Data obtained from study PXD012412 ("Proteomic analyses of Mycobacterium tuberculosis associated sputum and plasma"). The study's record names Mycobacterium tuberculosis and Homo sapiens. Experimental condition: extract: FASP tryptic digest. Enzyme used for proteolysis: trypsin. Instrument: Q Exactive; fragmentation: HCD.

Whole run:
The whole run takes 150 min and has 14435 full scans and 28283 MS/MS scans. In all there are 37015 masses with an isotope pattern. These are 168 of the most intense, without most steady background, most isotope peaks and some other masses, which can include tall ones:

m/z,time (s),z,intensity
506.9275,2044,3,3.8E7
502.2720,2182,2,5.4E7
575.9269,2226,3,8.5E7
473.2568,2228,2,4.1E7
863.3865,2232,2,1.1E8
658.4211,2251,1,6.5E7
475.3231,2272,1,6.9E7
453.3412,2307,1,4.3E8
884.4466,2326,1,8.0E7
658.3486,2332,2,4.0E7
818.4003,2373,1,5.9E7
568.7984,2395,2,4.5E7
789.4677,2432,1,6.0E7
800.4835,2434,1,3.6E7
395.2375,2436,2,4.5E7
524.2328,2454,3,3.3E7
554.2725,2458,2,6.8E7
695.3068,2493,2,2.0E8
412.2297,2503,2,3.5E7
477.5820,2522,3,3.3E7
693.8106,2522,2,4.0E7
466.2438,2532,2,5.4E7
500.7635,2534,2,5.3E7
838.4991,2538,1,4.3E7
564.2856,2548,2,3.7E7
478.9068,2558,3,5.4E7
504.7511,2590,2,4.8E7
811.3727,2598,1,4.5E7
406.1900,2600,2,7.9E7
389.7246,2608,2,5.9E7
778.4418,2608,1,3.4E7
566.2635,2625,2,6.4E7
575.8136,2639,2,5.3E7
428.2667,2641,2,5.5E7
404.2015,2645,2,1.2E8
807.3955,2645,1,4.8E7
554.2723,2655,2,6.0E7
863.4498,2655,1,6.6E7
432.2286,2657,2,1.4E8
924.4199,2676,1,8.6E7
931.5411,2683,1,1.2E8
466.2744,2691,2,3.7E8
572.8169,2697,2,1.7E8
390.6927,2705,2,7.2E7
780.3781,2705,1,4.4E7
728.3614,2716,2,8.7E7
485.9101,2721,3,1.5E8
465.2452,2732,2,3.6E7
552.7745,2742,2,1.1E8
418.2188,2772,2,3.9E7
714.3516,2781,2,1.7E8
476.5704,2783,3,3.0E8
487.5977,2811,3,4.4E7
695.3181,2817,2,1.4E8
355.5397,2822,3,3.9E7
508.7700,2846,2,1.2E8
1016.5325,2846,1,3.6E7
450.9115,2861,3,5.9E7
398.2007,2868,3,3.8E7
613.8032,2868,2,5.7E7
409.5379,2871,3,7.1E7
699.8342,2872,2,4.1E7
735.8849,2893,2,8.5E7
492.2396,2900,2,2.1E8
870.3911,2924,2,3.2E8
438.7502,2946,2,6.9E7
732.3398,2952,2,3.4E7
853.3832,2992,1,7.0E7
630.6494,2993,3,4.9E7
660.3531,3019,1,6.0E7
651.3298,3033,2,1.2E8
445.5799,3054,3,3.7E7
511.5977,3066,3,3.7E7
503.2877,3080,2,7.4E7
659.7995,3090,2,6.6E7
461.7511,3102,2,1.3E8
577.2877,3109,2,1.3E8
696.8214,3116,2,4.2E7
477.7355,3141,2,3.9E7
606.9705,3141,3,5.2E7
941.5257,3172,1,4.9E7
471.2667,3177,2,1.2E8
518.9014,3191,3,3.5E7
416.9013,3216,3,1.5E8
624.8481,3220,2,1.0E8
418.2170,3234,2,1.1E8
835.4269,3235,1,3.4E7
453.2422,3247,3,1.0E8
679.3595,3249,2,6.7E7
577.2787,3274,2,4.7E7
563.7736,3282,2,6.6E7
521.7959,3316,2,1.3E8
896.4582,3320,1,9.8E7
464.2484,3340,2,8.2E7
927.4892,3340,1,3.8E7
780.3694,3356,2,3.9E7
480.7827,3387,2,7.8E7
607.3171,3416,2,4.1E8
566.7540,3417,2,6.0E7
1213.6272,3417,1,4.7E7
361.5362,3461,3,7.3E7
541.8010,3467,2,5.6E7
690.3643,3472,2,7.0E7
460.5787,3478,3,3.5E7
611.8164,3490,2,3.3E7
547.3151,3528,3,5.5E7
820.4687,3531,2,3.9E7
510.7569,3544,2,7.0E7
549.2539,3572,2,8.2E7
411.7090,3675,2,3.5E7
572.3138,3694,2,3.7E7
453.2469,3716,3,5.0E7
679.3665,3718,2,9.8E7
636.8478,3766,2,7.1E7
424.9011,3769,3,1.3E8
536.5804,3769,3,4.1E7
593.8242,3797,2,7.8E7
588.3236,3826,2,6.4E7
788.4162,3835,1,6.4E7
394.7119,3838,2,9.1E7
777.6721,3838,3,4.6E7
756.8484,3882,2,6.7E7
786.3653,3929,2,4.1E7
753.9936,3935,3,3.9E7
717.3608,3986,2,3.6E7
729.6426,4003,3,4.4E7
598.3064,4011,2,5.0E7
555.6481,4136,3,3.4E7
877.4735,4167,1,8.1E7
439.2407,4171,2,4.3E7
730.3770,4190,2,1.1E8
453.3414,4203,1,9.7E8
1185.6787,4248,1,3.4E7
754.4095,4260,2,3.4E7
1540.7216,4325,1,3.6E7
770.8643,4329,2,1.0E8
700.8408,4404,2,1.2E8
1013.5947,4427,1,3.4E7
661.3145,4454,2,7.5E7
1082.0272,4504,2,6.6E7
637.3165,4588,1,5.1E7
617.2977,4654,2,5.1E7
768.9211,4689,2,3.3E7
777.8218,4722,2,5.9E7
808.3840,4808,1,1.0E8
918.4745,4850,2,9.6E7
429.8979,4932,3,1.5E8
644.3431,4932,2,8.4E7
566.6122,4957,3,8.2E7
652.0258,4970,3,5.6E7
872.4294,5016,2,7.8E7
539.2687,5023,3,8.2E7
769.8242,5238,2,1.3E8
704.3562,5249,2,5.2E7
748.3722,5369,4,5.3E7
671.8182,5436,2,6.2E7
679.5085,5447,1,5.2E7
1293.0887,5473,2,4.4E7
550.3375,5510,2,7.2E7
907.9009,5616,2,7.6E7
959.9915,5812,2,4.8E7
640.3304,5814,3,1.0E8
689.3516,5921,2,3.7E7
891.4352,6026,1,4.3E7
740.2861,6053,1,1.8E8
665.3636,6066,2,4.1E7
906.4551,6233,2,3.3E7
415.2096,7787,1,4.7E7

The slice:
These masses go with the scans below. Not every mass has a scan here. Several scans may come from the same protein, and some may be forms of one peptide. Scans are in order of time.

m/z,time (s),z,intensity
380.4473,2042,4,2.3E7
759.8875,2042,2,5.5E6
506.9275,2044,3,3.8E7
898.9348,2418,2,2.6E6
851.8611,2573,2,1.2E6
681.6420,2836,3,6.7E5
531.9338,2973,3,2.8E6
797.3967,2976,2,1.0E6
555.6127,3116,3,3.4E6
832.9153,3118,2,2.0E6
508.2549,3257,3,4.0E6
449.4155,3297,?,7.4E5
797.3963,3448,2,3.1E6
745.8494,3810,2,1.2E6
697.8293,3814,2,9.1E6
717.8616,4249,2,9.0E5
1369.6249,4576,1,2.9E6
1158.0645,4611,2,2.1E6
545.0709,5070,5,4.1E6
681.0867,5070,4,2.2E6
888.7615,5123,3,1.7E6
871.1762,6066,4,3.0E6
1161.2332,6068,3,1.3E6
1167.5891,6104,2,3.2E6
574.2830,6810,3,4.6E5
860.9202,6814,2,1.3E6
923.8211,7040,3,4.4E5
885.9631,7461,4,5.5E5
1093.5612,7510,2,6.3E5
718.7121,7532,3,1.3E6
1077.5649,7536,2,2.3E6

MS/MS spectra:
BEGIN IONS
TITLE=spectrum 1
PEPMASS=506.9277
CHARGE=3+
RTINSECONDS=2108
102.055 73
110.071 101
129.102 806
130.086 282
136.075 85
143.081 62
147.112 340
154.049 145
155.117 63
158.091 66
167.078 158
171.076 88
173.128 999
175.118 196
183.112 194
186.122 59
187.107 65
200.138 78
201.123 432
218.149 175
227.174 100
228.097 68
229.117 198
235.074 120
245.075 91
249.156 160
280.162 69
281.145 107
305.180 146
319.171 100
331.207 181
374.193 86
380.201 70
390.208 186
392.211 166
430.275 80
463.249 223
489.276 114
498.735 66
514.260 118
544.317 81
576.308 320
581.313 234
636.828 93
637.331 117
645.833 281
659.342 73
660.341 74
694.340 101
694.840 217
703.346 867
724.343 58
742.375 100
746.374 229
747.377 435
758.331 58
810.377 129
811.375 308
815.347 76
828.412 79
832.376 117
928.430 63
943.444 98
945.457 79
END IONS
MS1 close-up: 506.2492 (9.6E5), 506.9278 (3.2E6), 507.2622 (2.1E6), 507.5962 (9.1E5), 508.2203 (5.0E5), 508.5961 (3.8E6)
Ion assignments:
147.11 y1
218.15 y2
305.18 y3
392.21 y4
463.25 y5
581.31 y11++
645.83 y12++
703.35 y13++
229.12 b2
742.38 b6
928.43 b8
129.10 y1-H2O
130.09 y1-NH3
200.14 y2-H2O
380.20 y8-H2O++
636.83 y12-H2O++
694.34 y13-H2O++
201.12 a2
514.26 int(DELR)
102.06 immonium E
637.33 y12-H2O++ isotope
Possible sequences:
1. LDELRDEGKASSAK - almost certain
Source protein: Albumin (ALB, P02768)

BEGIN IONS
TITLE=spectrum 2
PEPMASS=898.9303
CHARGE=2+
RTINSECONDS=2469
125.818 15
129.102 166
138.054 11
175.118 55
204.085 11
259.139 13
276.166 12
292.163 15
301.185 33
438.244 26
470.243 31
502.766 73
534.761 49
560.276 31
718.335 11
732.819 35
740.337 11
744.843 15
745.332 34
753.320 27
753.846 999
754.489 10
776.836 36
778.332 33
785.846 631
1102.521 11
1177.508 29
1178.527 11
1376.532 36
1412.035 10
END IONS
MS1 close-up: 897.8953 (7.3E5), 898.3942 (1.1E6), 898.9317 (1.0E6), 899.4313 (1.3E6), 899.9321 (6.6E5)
Ion assignments: no assignments
Possible sequences: not identified

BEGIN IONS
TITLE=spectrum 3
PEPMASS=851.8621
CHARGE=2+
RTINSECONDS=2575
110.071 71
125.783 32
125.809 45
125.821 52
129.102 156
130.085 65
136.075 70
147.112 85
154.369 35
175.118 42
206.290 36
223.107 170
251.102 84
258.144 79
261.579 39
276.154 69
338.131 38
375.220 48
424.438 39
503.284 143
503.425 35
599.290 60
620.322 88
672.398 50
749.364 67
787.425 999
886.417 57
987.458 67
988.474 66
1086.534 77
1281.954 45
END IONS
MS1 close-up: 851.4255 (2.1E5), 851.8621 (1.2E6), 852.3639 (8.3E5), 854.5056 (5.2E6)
Ion assignments:
147.11 y1
276.15 y2
375.22 y3
620.32 y6
749.36 y7
886.42 y8
251.10 b2
338.13 b3
129.10 y1-H2O
130.09 y1-NH3
258.14 y2-H2O
223.11 a2
110.07 immonium H
136.08 immonium Y
Possible sequences:
1. SYSCQVM(ox)HEGSTVEK as its M+2 isotope - highly likely
Source protein: Immunoglobulin lambda-like polypeptide 1 (IGLL1, P15814)

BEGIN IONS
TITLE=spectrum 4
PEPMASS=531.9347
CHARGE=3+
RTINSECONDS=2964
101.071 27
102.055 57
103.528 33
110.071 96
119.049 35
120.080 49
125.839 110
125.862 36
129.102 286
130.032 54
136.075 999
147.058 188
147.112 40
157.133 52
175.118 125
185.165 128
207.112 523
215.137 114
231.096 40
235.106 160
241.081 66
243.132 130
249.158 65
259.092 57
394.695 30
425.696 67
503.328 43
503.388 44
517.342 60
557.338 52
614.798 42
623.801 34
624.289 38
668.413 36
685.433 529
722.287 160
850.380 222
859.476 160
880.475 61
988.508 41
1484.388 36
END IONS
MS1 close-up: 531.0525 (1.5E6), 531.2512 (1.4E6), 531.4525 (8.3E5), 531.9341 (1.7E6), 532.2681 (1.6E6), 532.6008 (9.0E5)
Ion assignments:
147.11 y1
517.34 y4
685.43 y6
859.48 y7
988.51 y8
623.80 y10++
235.11 b2
129.10 y1-H2O
614.80 y10-H2O++
207.11 a2
215.14 int(TL)
231.10 int(EE-CO)
241.08 int(EE-H2O)
243.13 int(LE)
259.09 int(EE)
102.06 immonium E
136.08 immonium Y
Possible sequences:
1. AYLEEEC(pam)PATLRK - highly likely
Source protein: Zinc-alpha-2-glycoprotein (AZGP1, P25311)

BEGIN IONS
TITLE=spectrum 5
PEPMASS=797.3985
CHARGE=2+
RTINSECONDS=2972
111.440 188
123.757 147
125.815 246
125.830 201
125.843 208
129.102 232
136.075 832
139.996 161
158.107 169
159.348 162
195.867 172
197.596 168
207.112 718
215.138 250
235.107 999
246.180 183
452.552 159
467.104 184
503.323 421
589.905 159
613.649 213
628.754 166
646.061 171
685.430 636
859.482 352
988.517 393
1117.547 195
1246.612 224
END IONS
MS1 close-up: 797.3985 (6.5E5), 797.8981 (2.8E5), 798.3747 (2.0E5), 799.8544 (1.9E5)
Same neutral mass as scan 4, at another charge and at about the same time. The peaks in common include that scan's b2, y6, y7 and y8.
Ion assignments:
685.43 y6
859.48 y7
988.52 y8
1117.55 y9
1246.61 y10
235.11 b2
129.10 y1-H2O
207.11 a2
215.14 int(TL)
136.08 immonium Y
Possible sequences:
1. AYLEEEC(pam)PATLRK - highly likely
Source protein: Zinc-alpha-2-glycoprotein (AZGP1, P25311)

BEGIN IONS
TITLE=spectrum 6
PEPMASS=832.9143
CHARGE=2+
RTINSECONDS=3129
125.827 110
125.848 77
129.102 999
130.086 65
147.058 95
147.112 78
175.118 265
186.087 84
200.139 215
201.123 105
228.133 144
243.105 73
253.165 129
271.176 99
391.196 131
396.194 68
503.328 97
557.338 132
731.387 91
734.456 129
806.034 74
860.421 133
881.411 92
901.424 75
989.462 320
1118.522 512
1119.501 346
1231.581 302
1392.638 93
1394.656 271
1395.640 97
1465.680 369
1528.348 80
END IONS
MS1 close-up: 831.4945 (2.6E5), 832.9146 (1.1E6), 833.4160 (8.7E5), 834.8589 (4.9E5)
Ion assignments:
175.12 y1
557.34 y5
731.39 y6
860.42 y7
989.46 y8
1118.52 y9
1231.58 y10
1394.66 y11
1465.68 y12
200.14 b2
271.18 b3
253.17 b3-H2O
Possible sequences:
1. AKAYLEEEC(pam)PATLR - highly likely
Source protein: Zinc-alpha-2-glycoprotein (AZGP1, P25311)

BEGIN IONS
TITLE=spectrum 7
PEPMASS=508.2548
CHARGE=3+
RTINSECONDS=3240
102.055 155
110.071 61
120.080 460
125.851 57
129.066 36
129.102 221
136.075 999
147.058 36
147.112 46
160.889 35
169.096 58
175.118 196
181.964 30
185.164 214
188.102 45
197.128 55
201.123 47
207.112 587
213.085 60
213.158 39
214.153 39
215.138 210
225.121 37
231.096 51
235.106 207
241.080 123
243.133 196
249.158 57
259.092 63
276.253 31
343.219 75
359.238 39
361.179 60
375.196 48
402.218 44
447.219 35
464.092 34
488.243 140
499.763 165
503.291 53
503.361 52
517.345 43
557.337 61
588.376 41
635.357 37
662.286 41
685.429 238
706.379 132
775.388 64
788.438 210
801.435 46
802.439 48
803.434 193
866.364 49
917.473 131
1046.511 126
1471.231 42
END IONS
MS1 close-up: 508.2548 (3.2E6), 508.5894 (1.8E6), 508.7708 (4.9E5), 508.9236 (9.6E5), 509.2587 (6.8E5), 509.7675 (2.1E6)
Against scan 4, this peptide measures about 71.04 Da lighter. The peaks in common include scan 4's b2, y1, y4 and y6. Moved by the same mass: that scan's y7 to 788.44, y8 to 917.47.
Ion assignments:
147.11 y1
517.35 y4
588.38 y5
685.43 y6
343.22 y6++
788.44 y7
917.47 y8
1046.51 y9
235.11 b2
129.10 y1-H2O
207.11 a2
169.10 int(PA)
197.13 int(TL-H2O)
215.14 int(TL)
225.12 int(LE-H2O)
231.10 int(EE-CO)
241.08 int(EE-H2O)
243.13 int(LE)
259.09 int(EE)
102.06 immonium E
136.08 immonium Y
Possible sequences:
1. AYLEEECPATLRK - almost certain
Source protein: Zinc-alpha-2-glycoprotein (AZGP1, P25311)

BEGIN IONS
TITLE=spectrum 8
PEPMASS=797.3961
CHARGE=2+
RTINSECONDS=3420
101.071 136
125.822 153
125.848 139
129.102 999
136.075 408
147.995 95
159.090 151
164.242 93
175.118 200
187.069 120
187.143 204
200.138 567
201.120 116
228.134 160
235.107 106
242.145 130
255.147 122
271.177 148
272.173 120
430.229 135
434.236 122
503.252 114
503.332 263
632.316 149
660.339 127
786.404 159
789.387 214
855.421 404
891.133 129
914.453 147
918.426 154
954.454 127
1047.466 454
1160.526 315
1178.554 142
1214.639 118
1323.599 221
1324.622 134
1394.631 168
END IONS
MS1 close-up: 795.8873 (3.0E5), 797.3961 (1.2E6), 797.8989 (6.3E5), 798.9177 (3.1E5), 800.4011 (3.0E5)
Compared with scan 6, the neutral mass is about 71.04 Da lighter. Shared peaks include that scan's b2, b3 and y1. Shifted by that mass: that scan's y6 to 660.34, y7 to 789.39, y8 to 918.43, y9 to 1047.47, y11 to 1323.60.
Ion assignments:
175.12 y1
660.34 y6
789.39 y7
918.43 y8
1047.47 y9
1323.60 y11
1394.63 y12
200.14 b2
271.18 b3
434.24 b4
136.08 immonium Y
Possible sequences:
1. AKAYLEEECPATLR - almost certain
Source protein: Zinc-alpha-2-glycoprotein (AZGP1, P25311)

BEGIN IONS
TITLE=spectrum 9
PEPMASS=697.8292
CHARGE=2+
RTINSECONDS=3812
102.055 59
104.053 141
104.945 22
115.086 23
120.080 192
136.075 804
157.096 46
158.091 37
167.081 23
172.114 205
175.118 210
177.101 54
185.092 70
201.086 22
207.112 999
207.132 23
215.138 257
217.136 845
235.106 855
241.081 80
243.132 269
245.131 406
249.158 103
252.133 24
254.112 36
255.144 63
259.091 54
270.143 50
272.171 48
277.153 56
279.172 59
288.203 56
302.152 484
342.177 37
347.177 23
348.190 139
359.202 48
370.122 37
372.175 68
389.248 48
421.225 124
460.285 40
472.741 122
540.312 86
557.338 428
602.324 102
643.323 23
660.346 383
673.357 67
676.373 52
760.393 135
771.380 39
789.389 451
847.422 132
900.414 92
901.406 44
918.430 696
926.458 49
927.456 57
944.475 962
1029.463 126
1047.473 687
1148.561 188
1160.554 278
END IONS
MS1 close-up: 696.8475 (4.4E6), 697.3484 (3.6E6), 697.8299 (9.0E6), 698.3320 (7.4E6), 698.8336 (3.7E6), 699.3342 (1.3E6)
Against scan 7, this peptide measures about 128.10 Da lighter. Recurring here: that scan's b2. Shifted by that mass: that scan's y4 to 389.25 (y3 here), y5 to 460.29 (y4 here), y6 to 557.34 (y5 here), y7 to 660.35 (y6 here), y8 to 789.39 (y7 here).
Ion assignments:
175.12 y1
288.20 y2
389.25 y3
460.29 y4
557.34 y5
660.35 y6
789.39 y7
918.43 y8
1047.47 y9
1160.55 y10
235.11 b2
348.19 b3
158.09 y1-NH3
540.31 y5-NH3
643.32 y6-NH3
771.38 y7-H2O
900.41 y8-H2O
901.41 y8-NH3
1029.46 y9-H2O
207.11 a2
215.14 int(TL)
241.08 int(EE-H2O)
243.13 int(LE)
249.16 int(YL-CO)
252.13 int(PAT-H2O)
259.09 int(EE)
270.14 int(PAT)
277.15 int(YL)
372.18 int(LEE)
102.06 immonium E
136.08 immonium Y
Possible sequences:
1. AYLEEECPATLR - almost certain
Source protein: Zinc-alpha-2-glycoprotein (AZGP1, P25311)

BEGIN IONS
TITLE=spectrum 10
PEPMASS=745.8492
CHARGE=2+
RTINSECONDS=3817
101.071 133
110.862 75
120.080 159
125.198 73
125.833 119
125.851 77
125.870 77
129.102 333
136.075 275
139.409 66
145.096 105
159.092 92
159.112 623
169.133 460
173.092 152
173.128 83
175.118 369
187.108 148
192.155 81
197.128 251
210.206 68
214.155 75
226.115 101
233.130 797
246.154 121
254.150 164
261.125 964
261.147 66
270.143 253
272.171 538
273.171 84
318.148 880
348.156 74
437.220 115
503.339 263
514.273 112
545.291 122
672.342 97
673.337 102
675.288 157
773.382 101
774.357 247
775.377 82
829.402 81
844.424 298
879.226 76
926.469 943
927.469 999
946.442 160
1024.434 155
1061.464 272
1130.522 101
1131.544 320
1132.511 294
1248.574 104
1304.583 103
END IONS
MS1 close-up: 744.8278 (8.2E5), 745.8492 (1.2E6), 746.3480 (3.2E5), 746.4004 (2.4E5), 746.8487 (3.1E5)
Ion assignments:
175.12 y1
246.15 y2
675.29 y5
774.36 y6
946.44 y8
1061.46 y9
1132.51 y10
1304.58 y12
187.11 b2
270.14 b3-H2O
159.11 a2
136.08 immonium Y
Possible sequences:
1. SVTAADTAVYYCAR - almost certain
Source protein: Immunoglobulin heavy variable 4-31 (IGHV4-31, P0DP07) (or a close relative)

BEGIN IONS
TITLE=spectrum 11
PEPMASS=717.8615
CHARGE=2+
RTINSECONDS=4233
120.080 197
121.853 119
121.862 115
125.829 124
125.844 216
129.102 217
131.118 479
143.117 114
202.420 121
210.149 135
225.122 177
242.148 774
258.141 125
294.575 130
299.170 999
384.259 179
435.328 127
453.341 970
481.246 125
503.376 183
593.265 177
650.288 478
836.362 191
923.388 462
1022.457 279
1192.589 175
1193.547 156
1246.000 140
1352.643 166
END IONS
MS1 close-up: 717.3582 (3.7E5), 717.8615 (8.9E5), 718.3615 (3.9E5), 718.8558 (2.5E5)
Ion assignments: no assignments
Possible sequences: no confident match

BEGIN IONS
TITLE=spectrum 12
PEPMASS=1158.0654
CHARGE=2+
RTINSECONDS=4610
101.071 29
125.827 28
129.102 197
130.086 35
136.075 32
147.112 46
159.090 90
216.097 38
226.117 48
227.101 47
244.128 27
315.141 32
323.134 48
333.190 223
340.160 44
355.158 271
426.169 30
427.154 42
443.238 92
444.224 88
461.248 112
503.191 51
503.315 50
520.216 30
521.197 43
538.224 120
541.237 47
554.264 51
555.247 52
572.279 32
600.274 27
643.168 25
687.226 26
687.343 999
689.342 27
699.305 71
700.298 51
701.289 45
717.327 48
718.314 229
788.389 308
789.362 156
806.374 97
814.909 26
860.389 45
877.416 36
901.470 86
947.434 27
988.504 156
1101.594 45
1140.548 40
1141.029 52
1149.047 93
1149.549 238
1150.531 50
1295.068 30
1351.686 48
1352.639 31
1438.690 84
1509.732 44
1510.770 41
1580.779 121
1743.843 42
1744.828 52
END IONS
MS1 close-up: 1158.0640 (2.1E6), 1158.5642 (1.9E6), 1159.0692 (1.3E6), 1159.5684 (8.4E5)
Ion assignments:
147.11 y1
333.19 y2
461.25 y3
687.34 y5
788.39 y6
901.47 y7
988.50 y8
1101.59 y9
1351.69 y11
1509.73 y13
1580.78 y14
1743.84 y15
216.10 b2
572.28 b5
806.37 b7
877.42 b8
129.10 y1-H2O
130.09 y1-NH3
443.24 y3-H2O
444.22 y3-NH3
426.17 b4-H2O
427.15 b4-NH3
554.26 b5-H2O
555.25 b5-NH3
717.33 b6-H2O
718.31 b6-NH3
860.39 b8-NH3
699.31 b13-NH3++
101.07 a1
1149.05 precursor-H2O++
1149.55 precursor-NH3++
227.10 int(PE)
315.14 int(QW)
355.16 int(PEQ)
541.24 int(PEQW)
136.08 immonium Y
159.09 immonium W
Possible sequences:
1. QSNNKYAASSYLSLTPEQWK - almost certain
Source protein: Immunoglobulin lambda constant 2 (IGLC2, P0DOY2) (or a close relative)

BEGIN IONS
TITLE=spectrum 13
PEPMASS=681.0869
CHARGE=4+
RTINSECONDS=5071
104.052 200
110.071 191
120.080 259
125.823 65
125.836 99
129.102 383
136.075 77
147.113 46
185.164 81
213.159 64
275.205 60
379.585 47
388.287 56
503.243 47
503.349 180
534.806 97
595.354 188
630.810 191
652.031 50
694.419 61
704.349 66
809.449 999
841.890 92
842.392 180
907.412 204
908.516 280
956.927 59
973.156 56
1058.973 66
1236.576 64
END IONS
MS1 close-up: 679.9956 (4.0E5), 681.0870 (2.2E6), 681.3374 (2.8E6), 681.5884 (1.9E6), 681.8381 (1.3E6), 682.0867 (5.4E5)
Ion assignments:
147.11 y1
275.21 y2
388.29 y3
630.81 y10++
704.35 y11++
841.89 y14++
907.41 y15++
213.16 b2
595.35 b5
694.42 b6
809.45 b7
908.52 b8
129.10 y1-H2O
185.16 a2
104.05 immonium M
110.07 immonium H
120.08 immonium F
842.39 y14++ isotope
Possible sequences:
1. LVRPEVDVMCTAFHDNEETFLKK - almost certain
Source protein: Albumin (ALB, P02768)

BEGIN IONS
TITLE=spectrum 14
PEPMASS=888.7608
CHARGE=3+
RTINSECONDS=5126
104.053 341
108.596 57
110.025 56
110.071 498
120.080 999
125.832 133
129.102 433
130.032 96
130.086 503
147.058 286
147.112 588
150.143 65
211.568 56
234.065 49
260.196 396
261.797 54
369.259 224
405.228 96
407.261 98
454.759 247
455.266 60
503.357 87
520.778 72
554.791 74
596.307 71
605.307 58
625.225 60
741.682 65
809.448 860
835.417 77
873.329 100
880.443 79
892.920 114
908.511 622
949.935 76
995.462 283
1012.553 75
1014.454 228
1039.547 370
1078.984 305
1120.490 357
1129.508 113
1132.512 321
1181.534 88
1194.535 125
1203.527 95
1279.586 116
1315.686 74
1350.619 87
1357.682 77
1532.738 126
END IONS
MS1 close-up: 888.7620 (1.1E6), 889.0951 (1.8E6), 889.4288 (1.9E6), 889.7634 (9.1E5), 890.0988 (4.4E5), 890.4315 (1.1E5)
Relative to scan 13, this peptide measures about 57.06 Da lighter. Recurring here: scan 13's b7, b8 and y1.
Ion assignments:
147.11 y1
260.20 y2
407.26 y3
880.44 y7
995.46 y8
1132.51 y9
1279.59 y10
1350.62 y11
369.26 b3
809.45 b7
405.23 b7++
908.51 b8
454.76 b8++
1039.55 b9
1532.74 b13
835.42 b14++
892.92 b15++
949.94 b16++
1014.45 b17++
1078.98 b18++
1129.51 b19++
129.10 y1-H2O
130.09 y1-NH3
1120.49 b19-H2O++
1194.54 b20-NH3++
104.05 immonium M
110.07 immonium H
120.08 immonium F
Possible sequences:
1. LVRPEVDVMC(pam)TAFHDNEETFLK - more likely than not
Source protein: Albumin (ALB, P02768), if the peptide is right

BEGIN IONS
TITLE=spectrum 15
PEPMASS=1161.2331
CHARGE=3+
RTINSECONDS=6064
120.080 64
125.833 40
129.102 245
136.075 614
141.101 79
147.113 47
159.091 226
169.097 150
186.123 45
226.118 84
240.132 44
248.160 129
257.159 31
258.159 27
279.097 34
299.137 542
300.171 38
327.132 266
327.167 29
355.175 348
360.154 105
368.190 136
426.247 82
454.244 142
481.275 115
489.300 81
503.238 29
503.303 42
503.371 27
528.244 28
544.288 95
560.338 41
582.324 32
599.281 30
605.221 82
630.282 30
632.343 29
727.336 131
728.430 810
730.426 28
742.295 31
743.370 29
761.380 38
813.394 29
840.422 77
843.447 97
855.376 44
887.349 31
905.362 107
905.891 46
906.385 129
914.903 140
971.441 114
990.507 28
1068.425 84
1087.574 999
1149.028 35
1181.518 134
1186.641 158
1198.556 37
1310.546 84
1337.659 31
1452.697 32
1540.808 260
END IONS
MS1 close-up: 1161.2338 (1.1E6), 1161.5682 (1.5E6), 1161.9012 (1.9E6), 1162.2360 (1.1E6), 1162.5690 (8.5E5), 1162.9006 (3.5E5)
Ion assignments:
147.11 y1
248.16 y2
489.30 y4
560.34 y5
728.43 y7
843.45 y8
1087.57 y10
544.29 y10++
1186.64 y11
1540.81 y14
327.13 b2
605.22 b4
905.36 b7
1068.43 b8
1181.52 b9
1310.55 b10
914.90 b14++
971.44 b15++
129.10 y1-H2O
887.35 b7-H2O
905.89 b14-H2O++
906.39 b14-NH3++
299.14 a2
141.10 int(PA-CO)
169.10 int(PA)
186.12 int(GK)
240.13 int(PAA)
279.10 int(YD)
355.18 int(PAW)
360.15 int(PFD)
368.19 int(PAAQ)
454.24 int(PAWV)
481.28 int(PAAQI)
528.24 int(PFDPA)
582.32 int(PAAQIT)
599.28 int(PFDPAA)
120.08 immonium F
136.08 immonium Y
159.09 immonium W
Possible sequences:
1. YYYDGKDYIEFNKEIPAWVPFDPAAQITK - almost certain
Source protein: Zinc-alpha-2-glycoprotein (AZGP1, P25311)

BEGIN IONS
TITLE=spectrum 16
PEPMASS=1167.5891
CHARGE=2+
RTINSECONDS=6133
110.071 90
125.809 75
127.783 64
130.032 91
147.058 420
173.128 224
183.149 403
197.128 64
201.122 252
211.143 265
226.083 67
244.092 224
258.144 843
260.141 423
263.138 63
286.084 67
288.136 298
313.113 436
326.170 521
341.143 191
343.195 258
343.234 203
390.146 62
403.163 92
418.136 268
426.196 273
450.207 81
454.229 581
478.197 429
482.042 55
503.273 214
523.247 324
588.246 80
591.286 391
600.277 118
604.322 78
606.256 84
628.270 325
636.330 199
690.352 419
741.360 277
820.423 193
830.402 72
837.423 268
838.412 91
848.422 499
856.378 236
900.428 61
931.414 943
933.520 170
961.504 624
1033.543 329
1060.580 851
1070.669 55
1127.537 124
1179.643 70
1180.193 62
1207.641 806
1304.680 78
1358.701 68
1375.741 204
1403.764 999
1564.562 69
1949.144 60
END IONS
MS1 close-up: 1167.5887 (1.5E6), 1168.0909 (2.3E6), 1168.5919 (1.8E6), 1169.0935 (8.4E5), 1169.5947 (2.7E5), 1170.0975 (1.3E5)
Ion assignments:
478.20 y4
606.26 y5
931.41 y8
1127.54 y10
201.12 b2
258.14 b3
848.42 b8
961.50 b9
1060.58 b10
1207.64 b11
604.32 b11++
1403.76 b13
588.25 y5-H2O
173.13 a2
820.42 a8
1179.64 a11
183.15 int(LP-CO)
197.13 int(PV)
211.14 int(LP)
226.08 int(EN-H2O)
244.09 int(EN)
260.14 int(C(pam)I-CO)
288.14 int(C(pam)I)
326.17 int(PID)
341.14 int(PEN)
403.16 int(C(pam)ID)
418.14 int(DQC(pam))
454.23 int(LPEN)
591.29 int(PENHI)
628.27 int(PIDQC(pam))
690.35 int(PENHIV)
741.36 int(PIDQC(pam)I)
110.07 immonium H
Possible sequences:
1. SLGLPENHIVFPVPIDQC(pam)IDG - about even
Source protein: Neutrophil gelatinase-associated lipocalin (LCN2, P80188), if the peptide is right

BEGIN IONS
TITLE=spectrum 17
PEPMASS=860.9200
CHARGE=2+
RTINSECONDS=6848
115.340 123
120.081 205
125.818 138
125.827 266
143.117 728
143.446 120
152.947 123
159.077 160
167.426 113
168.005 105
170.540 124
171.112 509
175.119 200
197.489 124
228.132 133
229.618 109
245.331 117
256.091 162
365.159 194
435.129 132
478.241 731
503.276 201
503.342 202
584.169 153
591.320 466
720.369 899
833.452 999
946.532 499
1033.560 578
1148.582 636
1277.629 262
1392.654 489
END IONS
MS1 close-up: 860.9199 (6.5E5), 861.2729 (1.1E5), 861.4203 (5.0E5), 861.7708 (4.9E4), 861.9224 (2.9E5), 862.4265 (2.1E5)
Ion assignments:
175.12 y1
365.16 y3
478.24 y4
591.32 y5
720.37 y6
833.45 y7
946.53 y8
1033.56 y9
1148.58 y10
1277.63 y11
1392.65 y12
171.11 b2
228.13 b3
143.12 a2
159.08 int(GT)
Possible sequences:
1. GLGTDEDSLIEIICSR - almost certain
Source protein: Annexin A2 (ANXA2, P07355) (or a close relative)

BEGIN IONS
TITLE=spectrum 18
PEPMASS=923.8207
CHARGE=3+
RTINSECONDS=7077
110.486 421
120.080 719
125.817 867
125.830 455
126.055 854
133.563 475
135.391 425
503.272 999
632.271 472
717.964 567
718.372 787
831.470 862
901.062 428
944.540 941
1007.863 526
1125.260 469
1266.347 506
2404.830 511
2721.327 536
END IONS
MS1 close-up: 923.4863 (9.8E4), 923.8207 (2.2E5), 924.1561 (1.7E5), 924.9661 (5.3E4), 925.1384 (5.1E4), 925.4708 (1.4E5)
Ion assignments: no assignments
Possible sequences: no confident match

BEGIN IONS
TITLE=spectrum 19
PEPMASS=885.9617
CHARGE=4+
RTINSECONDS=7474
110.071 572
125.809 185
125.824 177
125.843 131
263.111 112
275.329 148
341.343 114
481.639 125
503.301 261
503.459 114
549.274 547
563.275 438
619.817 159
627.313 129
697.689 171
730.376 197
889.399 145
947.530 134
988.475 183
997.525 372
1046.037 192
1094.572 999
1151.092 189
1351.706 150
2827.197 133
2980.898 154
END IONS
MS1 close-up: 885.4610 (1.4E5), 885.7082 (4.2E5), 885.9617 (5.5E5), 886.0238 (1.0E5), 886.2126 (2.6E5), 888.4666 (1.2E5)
Ion assignments:
1351.71 y10
1094.57 b9
110.07 immonium H
Possible sequences:
1. FHRPVSEQIVSFYRVNEVQRFEYSRPIR as its M+2 isotope - less likely
2. FHRPVSEQIVSFYRVN(deam)EVQRFEYSRPIR as its M+1 isotope - less likely
3. FHRPVSEQIVSFYRVNEVQ(deam)RFEYSRPIR as its M+1 isotope - less likely
The extra dalton could be deamidation or an isotope peak.
Source protein: Dedicator of cytokinesis protein 1 (DOCK1, Q14185), if the peptide is right

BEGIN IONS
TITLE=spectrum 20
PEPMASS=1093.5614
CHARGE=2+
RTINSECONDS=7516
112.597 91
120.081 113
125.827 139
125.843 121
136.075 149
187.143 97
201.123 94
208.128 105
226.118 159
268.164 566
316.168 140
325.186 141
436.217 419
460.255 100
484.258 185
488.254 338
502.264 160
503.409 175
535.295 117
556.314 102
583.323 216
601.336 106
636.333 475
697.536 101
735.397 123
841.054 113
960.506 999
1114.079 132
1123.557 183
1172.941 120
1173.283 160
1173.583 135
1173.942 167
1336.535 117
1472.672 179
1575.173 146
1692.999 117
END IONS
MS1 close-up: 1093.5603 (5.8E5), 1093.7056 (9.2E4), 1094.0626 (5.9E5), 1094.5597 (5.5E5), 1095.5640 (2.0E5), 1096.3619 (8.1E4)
Ion assignments:
436.22 y3
535.30 y4
636.33 y5
735.40 y6
960.51 y9
1123.56 y10
488.25 b5
601.34 b6
268.16 b3-H2O
583.32 b6-H2O
460.26 a5
201.12 int(IS)
226.12 int(PGA)
316.17 int(LVC)
325.19 int(PGAV)
120.08 immonium F
136.08 immonium Y
Possible sequences:
1. ATLVCLISDFYPGAVTVAW(diox)K - less likely
Source protein: Immunoglobulin lambda constant 2 (IGLC2, P0DOY2) (or a close relative), if the peptide is right

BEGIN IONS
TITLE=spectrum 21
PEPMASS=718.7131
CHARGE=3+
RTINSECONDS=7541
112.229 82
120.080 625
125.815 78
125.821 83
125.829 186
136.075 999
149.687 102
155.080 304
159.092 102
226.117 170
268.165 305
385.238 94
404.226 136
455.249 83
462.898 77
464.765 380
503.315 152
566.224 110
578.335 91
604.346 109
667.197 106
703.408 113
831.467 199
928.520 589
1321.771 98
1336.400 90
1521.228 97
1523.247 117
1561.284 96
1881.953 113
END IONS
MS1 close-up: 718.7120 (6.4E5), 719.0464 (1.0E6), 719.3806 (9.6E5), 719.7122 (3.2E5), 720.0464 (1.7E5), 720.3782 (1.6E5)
Ion assignments:
404.23 y3
604.35 y5
703.41 y6
831.47 y8
928.52 y9
464.77 y9++
385.24 b4
155.08 b2-H2O
268.17 b3-H2O
226.12 int(PGA)
120.08 immonium F
136.08 immonium Y
159.09 immonium W
Possible sequences:
1. ATLVCLISDFYPGAVTVAWK - highly likely
Source protein: Immunoglobulin lambda constant 2 (IGLC2, P0DOY2) (or a close relative)

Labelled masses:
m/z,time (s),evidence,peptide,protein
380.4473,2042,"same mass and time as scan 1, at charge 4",LDELRDEGKASSAK,ALB
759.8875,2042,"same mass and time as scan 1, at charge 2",LDELRDEGKASSAK,ALB
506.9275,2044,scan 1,LDELRDEGKASSAK,ALB
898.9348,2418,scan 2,no label,-
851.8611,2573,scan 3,SYSCQVM(ox)HEGSTVEK as its M+2 isotope,IGLL1
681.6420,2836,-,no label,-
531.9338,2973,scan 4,AYLEEEC(pam)PATLRK,AZGP1
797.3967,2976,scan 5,AYLEEEC(pam)PATLRK,AZGP1
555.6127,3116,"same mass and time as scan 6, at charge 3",AKAYLEEEC(pam)PATLR,AZGP1
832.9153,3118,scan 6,AKAYLEEEC(pam)PATLR,AZGP1
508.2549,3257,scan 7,AYLEEECPATLRK,AZGP1
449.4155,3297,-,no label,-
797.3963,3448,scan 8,AKAYLEEECPATLR,AZGP1
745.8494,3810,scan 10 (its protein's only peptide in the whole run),SVTAADTAVYYCAR,IGHV4-31 (or a close relative) (rests on one peptide)
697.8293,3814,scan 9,AYLEEECPATLR,AZGP1
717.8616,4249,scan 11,no label,-
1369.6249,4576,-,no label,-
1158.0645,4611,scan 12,QSNNKYAASSYLSLTPEQWK,IGLC2 (or a close relative)
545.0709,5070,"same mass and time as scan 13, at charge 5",LVRPEVDVMCTAFHDNEETFLKK,ALB
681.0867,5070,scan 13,LVRPEVDVMCTAFHDNEETFLKK,ALB
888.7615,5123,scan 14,LVRPEVDVMC(pam)TAFHDNEETFLK (uncertain),"ALB, if the peptide is right"
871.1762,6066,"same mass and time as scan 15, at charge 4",YYYDGKDYIEFNKEIPAWVPFDPAAQITK,AZGP1
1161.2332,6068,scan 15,YYYDGKDYIEFNKEIPAWVPFDPAAQITK,AZGP1
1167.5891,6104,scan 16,SLGLPENHIVFPVPIDQC(pam)IDG (uncertain),"LCN2, if the peptide is right"
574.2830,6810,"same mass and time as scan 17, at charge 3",GLGTDEDSLIEIICSR,ANXA2 (or a close relative)
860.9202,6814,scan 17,GLGTDEDSLIEIICSR,ANXA2 (or a close relative)
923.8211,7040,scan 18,no label,-
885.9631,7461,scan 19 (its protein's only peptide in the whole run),FHRPVSEQIVSFYRVNEVQRFEYSRPIR as its M+2 isotope (only a guess),"DOCK1, if the peptide is right (rests on one peptide)"
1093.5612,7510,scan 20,ATLVCLISDFYPGAVTVAW(diox)K (only a guess),"IGLC2 (or a close relative), if the peptide is right"
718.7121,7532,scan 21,ATLVCLISDFYPGAVTVAWK,IGLC2 (or a close relative)
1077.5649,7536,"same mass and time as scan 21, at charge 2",ATLVCLISDFYPGAVTVAWK,IGLC2 (or a close relative)

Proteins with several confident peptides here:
- Scans 1 and 13: 2 peptides of Albumin (ALB, P02768). These scans cover residues 139-161 and 206-219 of its 609 residues. Scan 14 may belong here too.
- Scans 4, 5, 6, 7, 8, 9 and 15: 4 peptides of Zinc-alpha-2-glycoprotein (AZGP1, P25311). These scans cover residues 137-165 and 178-192 of its 298 residues.
- Scans 12 and 21: 2 peptides of Immunoglobulin lambda constant 2 (IGLC2, P0DOY2). These scans cover residues 24-43 and 61-80 of its 106 residues. Each could also come from a close relative. Scan 20 may belong here too.